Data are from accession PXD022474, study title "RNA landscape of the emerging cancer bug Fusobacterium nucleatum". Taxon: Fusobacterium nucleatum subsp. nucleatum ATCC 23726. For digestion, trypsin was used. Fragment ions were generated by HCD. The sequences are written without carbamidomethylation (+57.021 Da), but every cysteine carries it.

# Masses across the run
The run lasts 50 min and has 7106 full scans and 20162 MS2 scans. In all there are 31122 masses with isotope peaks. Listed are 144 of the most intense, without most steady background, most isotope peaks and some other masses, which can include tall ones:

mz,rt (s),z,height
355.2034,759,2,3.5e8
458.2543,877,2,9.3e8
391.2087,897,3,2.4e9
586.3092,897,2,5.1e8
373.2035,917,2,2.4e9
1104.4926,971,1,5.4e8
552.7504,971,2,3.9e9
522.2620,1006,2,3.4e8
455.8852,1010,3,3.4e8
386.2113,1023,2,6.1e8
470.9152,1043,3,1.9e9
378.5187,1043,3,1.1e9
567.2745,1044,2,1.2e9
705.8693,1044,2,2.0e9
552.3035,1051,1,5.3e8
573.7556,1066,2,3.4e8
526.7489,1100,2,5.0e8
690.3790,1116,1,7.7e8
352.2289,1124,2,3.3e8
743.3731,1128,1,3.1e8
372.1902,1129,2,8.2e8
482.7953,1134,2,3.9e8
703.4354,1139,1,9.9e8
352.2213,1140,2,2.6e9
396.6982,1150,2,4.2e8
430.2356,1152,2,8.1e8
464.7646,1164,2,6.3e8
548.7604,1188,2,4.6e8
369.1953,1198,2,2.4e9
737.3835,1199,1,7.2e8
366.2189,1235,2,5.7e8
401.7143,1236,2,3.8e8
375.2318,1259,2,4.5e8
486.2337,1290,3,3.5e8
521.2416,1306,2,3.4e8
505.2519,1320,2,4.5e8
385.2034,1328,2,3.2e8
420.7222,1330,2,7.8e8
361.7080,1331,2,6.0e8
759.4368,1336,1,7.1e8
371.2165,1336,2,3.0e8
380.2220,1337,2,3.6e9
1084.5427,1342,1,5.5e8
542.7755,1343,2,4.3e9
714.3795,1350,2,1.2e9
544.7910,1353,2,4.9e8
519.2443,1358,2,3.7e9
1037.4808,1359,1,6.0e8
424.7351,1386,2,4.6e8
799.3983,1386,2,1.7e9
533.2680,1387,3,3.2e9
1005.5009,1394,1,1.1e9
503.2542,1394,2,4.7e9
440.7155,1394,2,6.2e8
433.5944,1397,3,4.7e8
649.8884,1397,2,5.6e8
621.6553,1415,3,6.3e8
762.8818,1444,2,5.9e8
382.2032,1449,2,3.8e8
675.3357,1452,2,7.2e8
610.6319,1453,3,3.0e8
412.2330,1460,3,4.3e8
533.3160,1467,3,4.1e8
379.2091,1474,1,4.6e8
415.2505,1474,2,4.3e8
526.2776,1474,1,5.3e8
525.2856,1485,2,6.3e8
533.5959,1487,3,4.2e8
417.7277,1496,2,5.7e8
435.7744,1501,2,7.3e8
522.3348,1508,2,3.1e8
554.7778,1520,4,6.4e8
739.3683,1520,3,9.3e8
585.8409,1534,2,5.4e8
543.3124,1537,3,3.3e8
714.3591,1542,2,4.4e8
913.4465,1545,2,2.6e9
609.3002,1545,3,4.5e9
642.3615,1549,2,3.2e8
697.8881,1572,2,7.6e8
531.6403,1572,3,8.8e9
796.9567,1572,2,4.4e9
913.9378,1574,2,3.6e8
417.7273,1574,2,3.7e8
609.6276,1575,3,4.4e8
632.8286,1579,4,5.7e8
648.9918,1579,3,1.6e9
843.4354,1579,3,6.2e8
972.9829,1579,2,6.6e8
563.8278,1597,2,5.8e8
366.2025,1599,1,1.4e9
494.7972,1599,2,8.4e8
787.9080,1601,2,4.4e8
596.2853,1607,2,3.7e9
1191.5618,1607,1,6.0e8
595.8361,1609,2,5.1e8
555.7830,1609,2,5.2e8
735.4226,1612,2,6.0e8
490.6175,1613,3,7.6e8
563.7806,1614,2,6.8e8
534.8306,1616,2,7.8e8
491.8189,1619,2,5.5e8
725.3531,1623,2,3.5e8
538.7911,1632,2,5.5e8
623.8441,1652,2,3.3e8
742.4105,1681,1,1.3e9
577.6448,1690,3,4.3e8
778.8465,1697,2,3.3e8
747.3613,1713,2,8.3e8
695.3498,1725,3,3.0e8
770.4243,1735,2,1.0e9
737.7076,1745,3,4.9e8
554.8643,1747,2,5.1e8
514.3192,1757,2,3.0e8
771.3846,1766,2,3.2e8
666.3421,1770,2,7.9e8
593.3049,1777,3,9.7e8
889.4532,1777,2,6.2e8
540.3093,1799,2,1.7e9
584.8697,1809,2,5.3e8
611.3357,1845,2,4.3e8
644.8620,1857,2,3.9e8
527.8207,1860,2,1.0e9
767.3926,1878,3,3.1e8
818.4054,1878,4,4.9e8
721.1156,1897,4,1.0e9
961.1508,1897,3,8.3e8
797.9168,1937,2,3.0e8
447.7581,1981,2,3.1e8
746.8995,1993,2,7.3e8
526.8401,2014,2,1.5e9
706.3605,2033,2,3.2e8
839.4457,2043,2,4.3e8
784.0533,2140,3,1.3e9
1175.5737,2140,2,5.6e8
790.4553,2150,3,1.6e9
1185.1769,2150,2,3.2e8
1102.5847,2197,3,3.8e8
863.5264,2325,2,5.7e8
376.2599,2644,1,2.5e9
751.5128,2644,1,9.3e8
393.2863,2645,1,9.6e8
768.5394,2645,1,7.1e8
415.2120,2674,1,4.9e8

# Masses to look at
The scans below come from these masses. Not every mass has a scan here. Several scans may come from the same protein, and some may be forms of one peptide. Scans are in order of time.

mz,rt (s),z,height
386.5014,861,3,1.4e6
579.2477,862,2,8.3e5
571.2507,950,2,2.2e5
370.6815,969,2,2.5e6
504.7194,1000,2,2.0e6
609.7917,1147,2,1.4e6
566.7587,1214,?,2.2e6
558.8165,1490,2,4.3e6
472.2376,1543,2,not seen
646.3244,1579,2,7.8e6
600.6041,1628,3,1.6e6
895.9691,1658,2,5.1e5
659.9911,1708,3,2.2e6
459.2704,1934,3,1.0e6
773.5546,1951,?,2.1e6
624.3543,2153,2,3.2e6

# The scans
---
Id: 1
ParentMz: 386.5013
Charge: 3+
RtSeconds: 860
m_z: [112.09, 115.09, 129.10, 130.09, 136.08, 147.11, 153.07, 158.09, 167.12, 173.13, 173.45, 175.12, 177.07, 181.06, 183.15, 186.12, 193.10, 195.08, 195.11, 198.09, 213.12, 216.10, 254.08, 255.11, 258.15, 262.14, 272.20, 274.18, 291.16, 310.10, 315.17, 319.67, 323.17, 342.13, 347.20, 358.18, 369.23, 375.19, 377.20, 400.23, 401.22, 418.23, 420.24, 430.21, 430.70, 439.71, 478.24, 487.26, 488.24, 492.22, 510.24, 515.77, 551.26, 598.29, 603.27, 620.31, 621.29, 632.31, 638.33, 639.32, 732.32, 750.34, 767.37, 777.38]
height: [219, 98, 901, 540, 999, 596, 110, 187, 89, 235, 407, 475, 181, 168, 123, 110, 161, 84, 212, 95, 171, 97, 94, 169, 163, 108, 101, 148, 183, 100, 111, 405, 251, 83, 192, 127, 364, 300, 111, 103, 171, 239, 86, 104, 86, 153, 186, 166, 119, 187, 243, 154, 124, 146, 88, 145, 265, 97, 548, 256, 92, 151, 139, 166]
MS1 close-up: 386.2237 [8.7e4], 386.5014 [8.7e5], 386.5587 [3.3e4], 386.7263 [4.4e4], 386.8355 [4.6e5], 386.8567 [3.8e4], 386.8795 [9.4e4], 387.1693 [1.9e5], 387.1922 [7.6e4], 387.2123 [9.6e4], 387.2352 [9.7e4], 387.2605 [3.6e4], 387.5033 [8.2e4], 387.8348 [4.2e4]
Fragment annotation: 112.09 (imm. R-NH3); 129.10 (y1-H2O); 130.09 (y1-NH3); 136.08 (imm. Y); 147.11 (y1); 198.09 (b2-CH4SO); 262.14 (y2); 291.16 (y4++); 319.67 (y5++); 375.19 (y6-H2O++); 400.23 (y3-H2O); 401.22 (y3-NH3); 439.71 (y7-H2O++); 492.22 (internal-GYRD); 620.31 (y5-H2O); 621.29 (y5-NH3); 638.33 (y5); 750.34 (y6-NH3); 767.37 (y6)
Rank 1: M[Oxidation]NEEGYRDK
Probability: 98%
Source protein: Beta-eliminating lyase (tnaA, D5RF17)

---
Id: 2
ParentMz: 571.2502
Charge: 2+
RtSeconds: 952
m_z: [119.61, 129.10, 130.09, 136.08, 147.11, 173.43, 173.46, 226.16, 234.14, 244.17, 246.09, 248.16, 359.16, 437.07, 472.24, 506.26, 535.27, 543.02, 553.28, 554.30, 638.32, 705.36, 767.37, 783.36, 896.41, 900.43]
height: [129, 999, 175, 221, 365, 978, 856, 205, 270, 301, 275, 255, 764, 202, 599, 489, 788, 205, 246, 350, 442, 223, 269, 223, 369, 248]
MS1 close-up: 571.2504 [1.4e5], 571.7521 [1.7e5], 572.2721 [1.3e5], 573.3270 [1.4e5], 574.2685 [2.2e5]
Relative to scan 1, the neutral mass is about 16.00 Da lighter. Recurring here: that scan's y1, y5 and y6.
Fragment annotation: 129.10 (y1-H2O); 130.09 (y1-NH3); 136.08 (imm. Y); 147.11 (y1); 246.09 (b2); 638.32 (y5); 767.37 (y6); 896.41 (y7)
Rank 1: MNEEGYRDK
Probability: 99%
Source protein: Beta-eliminating lyase (tnaA, D5RF17)

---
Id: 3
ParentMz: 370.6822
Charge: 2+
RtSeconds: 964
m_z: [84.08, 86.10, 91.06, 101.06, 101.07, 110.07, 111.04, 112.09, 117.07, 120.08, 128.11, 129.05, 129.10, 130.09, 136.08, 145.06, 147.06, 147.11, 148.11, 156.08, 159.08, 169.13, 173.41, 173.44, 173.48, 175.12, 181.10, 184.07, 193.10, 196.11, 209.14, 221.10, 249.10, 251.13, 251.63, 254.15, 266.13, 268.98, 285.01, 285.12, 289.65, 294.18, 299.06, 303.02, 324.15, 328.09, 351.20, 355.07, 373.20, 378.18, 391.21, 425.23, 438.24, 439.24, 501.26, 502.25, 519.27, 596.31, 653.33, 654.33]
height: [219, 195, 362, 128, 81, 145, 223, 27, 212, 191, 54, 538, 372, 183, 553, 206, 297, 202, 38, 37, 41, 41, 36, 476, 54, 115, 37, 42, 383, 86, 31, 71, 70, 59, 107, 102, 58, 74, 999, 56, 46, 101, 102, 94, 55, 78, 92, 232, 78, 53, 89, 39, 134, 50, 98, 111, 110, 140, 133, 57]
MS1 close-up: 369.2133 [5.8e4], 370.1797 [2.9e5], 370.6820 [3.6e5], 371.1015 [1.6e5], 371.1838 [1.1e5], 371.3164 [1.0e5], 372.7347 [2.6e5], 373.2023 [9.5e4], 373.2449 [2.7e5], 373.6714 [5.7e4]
Fragment annotation: 84.08 (imm. K-NH3); 117.07 (a2); 120.08 (imm. F); 129.10 (y1-H2O); 130.09 (y1-NH3); 145.06 (b2); 147.11 (y1); 148.11 (y1 isotope); 184.07 (b3-H2O); 285.12 (b4-H2O); 289.65 (y6-H2O++); 294.18 (y2); 351.20 (y3); 438.24 (y4); 596.31 (y6); 653.33 (y7)
Rank 1: SGGTSGFK
Probability: 99%
Source protein: Small ribosomal subunit protein uS11 (rpsK, Q8RE42)

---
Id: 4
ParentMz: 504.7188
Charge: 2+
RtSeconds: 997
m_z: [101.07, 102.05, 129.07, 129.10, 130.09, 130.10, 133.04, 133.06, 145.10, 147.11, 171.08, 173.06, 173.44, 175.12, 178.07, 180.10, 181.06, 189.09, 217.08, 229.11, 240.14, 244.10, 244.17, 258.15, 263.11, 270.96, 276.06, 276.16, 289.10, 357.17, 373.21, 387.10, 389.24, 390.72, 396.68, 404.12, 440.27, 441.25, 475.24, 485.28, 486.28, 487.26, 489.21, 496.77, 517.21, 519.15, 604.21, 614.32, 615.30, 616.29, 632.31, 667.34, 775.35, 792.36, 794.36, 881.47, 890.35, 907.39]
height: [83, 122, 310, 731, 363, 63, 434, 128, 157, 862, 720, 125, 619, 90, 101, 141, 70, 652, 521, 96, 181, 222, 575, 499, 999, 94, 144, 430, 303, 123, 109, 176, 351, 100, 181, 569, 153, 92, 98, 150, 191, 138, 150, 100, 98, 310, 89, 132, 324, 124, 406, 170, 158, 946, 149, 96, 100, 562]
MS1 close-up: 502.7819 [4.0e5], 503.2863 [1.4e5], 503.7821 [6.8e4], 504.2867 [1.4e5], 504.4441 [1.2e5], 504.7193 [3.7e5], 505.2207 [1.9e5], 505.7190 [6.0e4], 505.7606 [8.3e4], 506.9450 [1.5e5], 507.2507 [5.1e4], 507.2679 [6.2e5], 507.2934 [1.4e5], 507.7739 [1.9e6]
Fragment annotation: 101.07 (imm. Q); 102.05 (imm. E); 129.10 (y1-H2O); 130.09 (y1-NH3); 130.10 (y1-H2O isotope); 133.04 (imm. C(cam)); 147.11 (y1); 189.09 (a2); 217.08 (b2); 258.15 (y2-H2O); 276.16 (y2); 389.24 (y3); 396.68 (y6++); 404.12 (internal-DCQ); 517.21 (internal-CQDI); 519.15 (internal-DCQD); 614.32 (y5-H2O); 615.30 (y5-NH3); 792.36 (y6); 890.35 (y7-NH3); 907.39 (y7)
Rank 1: TDCQDIEK
Probability: 99%
Source protein: Beta-eliminating lyase (tnaA, D5RF17)

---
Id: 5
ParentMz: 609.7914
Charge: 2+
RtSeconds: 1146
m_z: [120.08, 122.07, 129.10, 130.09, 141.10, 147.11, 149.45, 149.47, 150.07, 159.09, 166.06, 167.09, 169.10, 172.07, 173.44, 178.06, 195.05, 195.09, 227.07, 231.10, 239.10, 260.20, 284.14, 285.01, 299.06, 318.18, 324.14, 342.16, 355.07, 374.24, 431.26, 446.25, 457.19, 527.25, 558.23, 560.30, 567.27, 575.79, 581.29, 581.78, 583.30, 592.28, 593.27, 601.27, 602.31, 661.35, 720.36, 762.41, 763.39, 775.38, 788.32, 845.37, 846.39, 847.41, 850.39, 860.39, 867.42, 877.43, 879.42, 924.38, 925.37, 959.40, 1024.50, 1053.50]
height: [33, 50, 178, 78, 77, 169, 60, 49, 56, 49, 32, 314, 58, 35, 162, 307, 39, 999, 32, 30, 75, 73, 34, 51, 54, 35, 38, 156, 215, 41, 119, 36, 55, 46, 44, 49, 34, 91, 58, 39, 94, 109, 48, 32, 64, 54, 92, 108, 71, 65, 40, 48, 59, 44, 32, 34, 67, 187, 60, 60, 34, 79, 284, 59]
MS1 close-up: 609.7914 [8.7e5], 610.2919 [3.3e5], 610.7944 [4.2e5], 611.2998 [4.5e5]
Fragment annotation: 120.08 (imm. F); 129.10 (y1-H2O); 130.09 (y1-NH3); 147.11 (y1); 167.09 (a2); 172.07 (internal-GN); 195.09 (b2); 231.10 (internal-TE); 260.20 (y2); 324.14 (b3-H2O); 342.16 (b3); 374.24 (y3); 431.26 (y4); 457.19 (b4); 558.23 (b5); 560.30 (y5); 581.29 (y10++); 661.35 (y6); 762.41 (y7); 788.32 (b7); 860.39 (y8-NH3); 877.43 (y8); 959.40 (b9); 1024.50 (y9)
Rank 1: GHFDTTEGNIK
Probability: 99%
Source protein: Beta-eliminating lyase (tnaA, D5RF17)

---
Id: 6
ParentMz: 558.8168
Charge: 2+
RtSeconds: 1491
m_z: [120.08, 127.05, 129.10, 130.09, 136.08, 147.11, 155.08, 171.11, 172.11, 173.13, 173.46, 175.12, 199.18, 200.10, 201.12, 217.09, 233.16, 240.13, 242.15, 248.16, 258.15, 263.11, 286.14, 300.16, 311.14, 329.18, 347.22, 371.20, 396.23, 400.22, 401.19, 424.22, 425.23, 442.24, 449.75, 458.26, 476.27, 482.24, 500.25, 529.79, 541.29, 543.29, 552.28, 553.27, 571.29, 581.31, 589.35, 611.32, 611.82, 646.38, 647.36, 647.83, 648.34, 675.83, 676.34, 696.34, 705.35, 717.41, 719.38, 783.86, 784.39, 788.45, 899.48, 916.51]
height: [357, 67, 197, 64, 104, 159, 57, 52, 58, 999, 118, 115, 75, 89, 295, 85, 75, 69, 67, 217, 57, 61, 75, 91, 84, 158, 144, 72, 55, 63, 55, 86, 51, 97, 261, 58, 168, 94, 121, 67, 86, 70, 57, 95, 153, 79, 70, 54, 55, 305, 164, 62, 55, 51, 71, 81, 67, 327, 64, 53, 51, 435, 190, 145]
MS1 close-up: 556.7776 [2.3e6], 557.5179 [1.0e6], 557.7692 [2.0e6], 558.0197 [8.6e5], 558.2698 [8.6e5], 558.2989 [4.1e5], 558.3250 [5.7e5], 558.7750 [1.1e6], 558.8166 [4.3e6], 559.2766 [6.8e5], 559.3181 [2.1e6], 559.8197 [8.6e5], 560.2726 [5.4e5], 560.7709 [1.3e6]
Fragment annotation: 129.10 (y1-H2O); 130.09 (y1-NH3); 147.11 (y1); 171.11 (internal-GL); 172.11 (internal-QA-CO); 173.13 (a2); 200.10 (internal-QA); 201.12 (b2); 242.15 (internal-LQ); 248.16 (y2); 300.16 (internal-GLE); 329.18 (b3); 347.22 (y3); 400.22 (b4); 449.75 (y9-H2O++); 458.26 (y4-H2O); 476.27 (y4); 589.35 (y5); 646.38 (y6); 717.41 (y7); 788.45 (y8); 899.48 (y9-NH3); 916.51 (y9)
Rank 1: SLQAAGLEVTK
Probability: 99%
Source protein: Small ribosomal subunit protein uS11 (rpsK, Q8RE42)

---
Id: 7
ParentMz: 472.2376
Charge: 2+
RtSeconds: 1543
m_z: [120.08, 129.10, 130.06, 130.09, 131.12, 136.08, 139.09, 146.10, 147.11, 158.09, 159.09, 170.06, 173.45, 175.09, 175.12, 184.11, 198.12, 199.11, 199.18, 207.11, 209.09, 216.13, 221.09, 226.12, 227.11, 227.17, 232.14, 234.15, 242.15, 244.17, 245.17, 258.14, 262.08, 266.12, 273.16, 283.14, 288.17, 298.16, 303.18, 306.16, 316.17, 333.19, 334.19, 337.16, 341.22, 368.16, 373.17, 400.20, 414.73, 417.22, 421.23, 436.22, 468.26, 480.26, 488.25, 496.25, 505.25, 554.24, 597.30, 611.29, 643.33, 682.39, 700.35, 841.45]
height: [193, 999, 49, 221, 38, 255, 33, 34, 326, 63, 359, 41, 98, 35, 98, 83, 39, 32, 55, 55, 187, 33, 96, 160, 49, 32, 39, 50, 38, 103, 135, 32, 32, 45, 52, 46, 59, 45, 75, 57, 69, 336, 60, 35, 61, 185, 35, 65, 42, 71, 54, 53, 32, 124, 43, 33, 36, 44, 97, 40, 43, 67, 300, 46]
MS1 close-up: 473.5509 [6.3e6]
Fragment annotation: 120.08 (imm. F); 129.10 (y1-H2O); 130.09 (y1-NH3); 136.08 (imm. Y); 147.11 (y1); 159.09 (imm. W); 216.13 (a2); 221.09 (internal-GY); 226.12 (b2-H2O); 227.11 (b2-NH3); 273.16 (a3); 283.14 (b3-H2O); 316.17 (y2-NH3); 333.19 (y2); 368.16 (internal-GYF); 414.73 (y6++); 480.26 (y3); 611.29 (b5); 643.33 (y4); 700.35 (y5)
Rank 1: DKGYFWK
Probability: 99%
Source protein: Beta-eliminating lyase (tnaA, D5RF17)

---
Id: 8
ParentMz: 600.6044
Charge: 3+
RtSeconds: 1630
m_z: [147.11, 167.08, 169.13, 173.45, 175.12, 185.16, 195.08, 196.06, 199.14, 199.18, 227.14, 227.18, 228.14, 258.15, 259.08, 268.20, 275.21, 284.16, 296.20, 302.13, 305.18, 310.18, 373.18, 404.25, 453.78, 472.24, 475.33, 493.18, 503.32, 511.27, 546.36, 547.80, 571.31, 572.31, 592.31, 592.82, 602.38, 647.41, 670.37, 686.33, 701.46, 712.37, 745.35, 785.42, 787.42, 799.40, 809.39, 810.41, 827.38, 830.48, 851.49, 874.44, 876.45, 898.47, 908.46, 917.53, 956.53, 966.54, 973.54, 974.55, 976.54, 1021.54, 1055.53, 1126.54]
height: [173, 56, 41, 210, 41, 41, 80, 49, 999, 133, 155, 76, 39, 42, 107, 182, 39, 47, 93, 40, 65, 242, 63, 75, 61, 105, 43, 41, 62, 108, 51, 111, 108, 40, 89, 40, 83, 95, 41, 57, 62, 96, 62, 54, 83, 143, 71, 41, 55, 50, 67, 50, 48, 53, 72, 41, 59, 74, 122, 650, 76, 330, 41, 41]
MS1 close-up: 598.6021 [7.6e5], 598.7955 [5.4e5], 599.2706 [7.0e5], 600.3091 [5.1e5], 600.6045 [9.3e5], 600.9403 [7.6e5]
Fragment annotation: 147.11 (y1); 259.08 (b2-H2O); 275.21 (y2); 475.33 (y4); 493.18 (b4-H2O); 546.36 (y5); 647.41 (y6); 827.38 (y14-NH3++); 851.49 (y8); 966.54 (y9); 1126.54 (y10)
Rank 1: EM[Oxidation]FSYCDGFTASLKK
Probability: 90%
Source protein: Beta-eliminating lyase (tnaA, D5RF17)

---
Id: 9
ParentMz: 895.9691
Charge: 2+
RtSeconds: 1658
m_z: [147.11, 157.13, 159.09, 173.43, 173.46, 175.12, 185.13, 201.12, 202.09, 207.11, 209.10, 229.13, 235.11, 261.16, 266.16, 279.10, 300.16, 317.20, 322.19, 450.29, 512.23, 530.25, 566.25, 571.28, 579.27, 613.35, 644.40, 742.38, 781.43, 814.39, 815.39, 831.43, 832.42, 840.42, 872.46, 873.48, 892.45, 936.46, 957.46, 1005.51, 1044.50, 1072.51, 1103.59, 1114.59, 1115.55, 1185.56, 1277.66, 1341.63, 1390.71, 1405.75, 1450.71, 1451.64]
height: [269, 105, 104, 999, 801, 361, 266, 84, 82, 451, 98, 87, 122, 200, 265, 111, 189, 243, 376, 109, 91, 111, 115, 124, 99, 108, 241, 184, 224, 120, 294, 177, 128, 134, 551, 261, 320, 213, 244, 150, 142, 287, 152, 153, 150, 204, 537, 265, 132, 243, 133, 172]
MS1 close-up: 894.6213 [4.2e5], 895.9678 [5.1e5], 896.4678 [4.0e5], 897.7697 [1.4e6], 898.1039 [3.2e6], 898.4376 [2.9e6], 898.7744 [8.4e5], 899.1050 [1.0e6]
Fragment annotation: 157.13 (a2); 175.12 (y1); 185.13 (b2); 229.13 (y2-NH3); 317.20 (y3); 322.19 (b3); 450.29 (b4); 613.35 (b5); 742.38 (b6); 936.46 (y8); 1114.59 (y10-CH4SO); 1277.66 (y11-CH4SO); 1341.63 (y11); 1405.75 (y12-CH4SO)
Rank 1: IAHKYEIPFM[Oxidation]LDAAR
Probability: 99%
Source protein: Beta-eliminating lyase (tnaA, D5RF17)

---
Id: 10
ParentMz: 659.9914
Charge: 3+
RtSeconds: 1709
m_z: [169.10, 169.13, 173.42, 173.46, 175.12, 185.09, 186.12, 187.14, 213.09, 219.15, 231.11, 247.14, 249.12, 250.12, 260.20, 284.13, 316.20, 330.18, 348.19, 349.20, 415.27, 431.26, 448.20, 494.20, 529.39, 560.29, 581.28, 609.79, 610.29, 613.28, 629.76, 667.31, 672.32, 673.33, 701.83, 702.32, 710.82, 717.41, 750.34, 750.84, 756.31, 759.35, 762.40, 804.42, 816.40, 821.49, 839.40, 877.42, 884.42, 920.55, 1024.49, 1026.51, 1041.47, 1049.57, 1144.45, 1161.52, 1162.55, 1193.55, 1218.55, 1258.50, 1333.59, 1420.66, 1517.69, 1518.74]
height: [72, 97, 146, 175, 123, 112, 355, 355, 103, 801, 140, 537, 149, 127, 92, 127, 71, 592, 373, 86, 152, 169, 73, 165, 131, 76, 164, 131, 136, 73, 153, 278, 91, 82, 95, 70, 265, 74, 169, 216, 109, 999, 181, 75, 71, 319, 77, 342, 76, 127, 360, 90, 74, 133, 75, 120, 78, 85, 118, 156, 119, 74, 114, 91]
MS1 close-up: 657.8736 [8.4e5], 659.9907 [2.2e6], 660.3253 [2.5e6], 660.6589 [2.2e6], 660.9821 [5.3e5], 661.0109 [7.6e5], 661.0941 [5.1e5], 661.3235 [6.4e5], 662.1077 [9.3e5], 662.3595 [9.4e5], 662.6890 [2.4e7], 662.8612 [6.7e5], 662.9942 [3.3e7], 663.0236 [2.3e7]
Relative to scan 5, the neutral mass is about 759.38 Da heavier. Recurring here: scan 5's y2, y4, y7, y8, y9 and y10++.
Fragment annotation: 185.09 (internal-PS); 219.15 (a2); 231.11 (internal-FT-H2O); 247.14 (b2); 249.12 (internal-FT); 260.20 (y2); 330.18 (b3-H2O); 348.19 (b3); 431.26 (y4); 494.20 (internal-PSN[Deamidated]GH); 581.28 (y10++); 609.79 (y11++); 610.29 (y11++ isotope); 667.31 (y12++); 701.83 (y13-H2O++); 702.32 (y13-NH3++); 710.82 (y13++); 750.34 (y14-H2O++); 750.84 (y14-NH3++); 759.35 (y14++); 762.40 (y7); 877.42 (y8); 1024.49 (y9); 1333.59 (y12); 1517.69 (y14)
Rank 1: VFTIPSN[Deamidated]GHFDTTEGNIK
Probability: 98%
Source protein: Beta-eliminating lyase (tnaA, D5RF17)

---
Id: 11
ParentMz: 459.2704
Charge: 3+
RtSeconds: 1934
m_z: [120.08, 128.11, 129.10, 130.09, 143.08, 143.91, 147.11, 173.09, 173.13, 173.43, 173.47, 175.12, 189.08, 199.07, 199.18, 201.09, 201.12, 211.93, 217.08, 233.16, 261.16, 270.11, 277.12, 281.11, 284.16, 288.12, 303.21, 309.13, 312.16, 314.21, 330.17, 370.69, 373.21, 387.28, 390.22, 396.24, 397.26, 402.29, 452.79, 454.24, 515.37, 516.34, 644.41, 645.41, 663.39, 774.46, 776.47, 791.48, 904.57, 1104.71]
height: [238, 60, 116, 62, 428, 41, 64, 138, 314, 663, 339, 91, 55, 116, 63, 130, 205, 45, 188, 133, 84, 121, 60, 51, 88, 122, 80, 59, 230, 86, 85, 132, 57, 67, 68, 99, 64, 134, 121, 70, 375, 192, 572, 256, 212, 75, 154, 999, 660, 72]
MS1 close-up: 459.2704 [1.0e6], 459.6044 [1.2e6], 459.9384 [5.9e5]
Fragment annotation: 120.08 (imm. F); 129.10 (y1-H2O); 130.09 (y1-NH3); 143.08 (b2); 147.11 (y1); 173.13 (internal-SI-CO); 199.07 (internal-ES-H2O); 201.12 (internal-SI); 217.08 (internal-ES); 261.16 (internal-LF); 270.11 (internal-AES-H2O); 277.12 (internal-FE); 288.12 (internal-AES); 303.21 (y2); 314.21 (internal-SIL); 396.24 (y6++); 402.29 (y3); 452.79 (y7++); 515.37 (y4); 644.41 (y5); 774.46 (y6-NH3); 791.48 (y6); 904.57 (y7)
Rank 1: AAESILFEIVRK
Probability: 99%
Source protein: Beta-eliminating lyase (tnaA, D5RF17)

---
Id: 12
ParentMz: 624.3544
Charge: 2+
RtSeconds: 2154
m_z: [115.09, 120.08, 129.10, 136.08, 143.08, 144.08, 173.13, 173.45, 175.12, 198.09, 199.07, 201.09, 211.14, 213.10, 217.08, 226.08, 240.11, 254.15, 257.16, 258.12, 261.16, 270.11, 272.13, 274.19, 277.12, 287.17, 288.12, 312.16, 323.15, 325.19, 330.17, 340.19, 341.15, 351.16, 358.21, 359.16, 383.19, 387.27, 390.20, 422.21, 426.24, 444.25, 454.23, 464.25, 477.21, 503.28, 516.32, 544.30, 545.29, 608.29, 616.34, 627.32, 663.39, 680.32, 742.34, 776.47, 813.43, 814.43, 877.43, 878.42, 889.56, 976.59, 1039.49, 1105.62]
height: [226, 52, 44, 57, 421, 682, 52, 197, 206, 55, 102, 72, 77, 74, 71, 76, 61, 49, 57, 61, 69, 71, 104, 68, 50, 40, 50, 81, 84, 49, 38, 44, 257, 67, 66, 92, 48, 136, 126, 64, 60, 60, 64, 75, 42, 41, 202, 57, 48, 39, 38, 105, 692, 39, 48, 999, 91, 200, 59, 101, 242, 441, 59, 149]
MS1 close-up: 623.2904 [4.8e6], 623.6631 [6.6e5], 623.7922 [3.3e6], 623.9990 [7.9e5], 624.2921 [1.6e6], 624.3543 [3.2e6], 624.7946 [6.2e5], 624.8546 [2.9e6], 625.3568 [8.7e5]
Compared with scan 11, the neutral mass is about 128.10 Da lighter. The peaks in common include scan 11's b2. Moved by the same mass: scan 11's y2 to 175.12 (y1 here), y3 to 274.19 (y2 here), y4 to 387.27 (y3 here), y5 to 516.32 (y4 here), y6 to 663.39 (y5 here).
Fragment annotation: 115.09 (a2); 120.08 (imm. F); 143.08 (b2); 175.12 (y1); 199.07 (internal-ES-H2O); 201.09 (internal-AE); 217.08 (internal-ES); 257.16 (y2-NH3); 261.16 (internal-LF); 270.11 (internal-AES-H2O); 272.13 (b3); 274.19 (y2); 277.12 (internal-FE); 288.12 (internal-AES); 312.16 (internal-ESI-H2O); 330.17 (internal-ESI); 341.15 (b4-H2O); 359.16 (b4); 387.27 (y3); 390.20 (internal-LFE); 454.23 (b5-H2O); 516.32 (y4); 663.39 (y5); 776.47 (y6); 889.56 (y7); 976.59 (y8); 1105.62 (y9)
Rank 1: AAESILFEIVR
Probability: 99%
Source protein: Beta-eliminating lyase (tnaA, D5RF17)

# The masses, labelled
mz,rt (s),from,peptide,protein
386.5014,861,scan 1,M[Oxidation]NEEGYRDK,tnaA
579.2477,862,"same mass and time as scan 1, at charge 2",M[Oxidation]NEEGYRDK,tnaA
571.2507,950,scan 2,MNEEGYRDK,tnaA
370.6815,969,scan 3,SGGTSGFK,rpsK
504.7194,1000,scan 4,TDCQDIEK,tnaA
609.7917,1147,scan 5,GHFDTTEGNIK,tnaA
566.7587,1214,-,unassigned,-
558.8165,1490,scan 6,SLQAAGLEVTK,rpsK
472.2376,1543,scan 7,DKGYFWK,tnaA
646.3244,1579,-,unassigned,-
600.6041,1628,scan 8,EM[Oxidation]FSYCDGFTASLKK,tnaA
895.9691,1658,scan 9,IAHKYEIPFM[Oxidation]LDAAR,tnaA
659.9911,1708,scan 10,VFTIPSN[Deamidated]GHFDTTEGNIK,tnaA
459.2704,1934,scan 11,AAESILFEIVRK,tnaA
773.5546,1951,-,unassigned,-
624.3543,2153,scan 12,AAESILFEIVR,tnaA

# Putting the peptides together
- Scans 1, 2, 4, 5, 7, 8, 9, 10, 11 and 12: 9 peptides of Beta-eliminating lyase (tnaA, D5RF17). These scans cover residues 108-115, 150-161, 171-188, 266-280, 290-298, 306-320 and 334-340 of its 545 residues.
- Scans 3 and 6: 2 peptides of Small ribosomal subunit protein uS11 (rpsK, Q8RE42). These scans cover residues 46-53 and 99-109 of its 129 residues.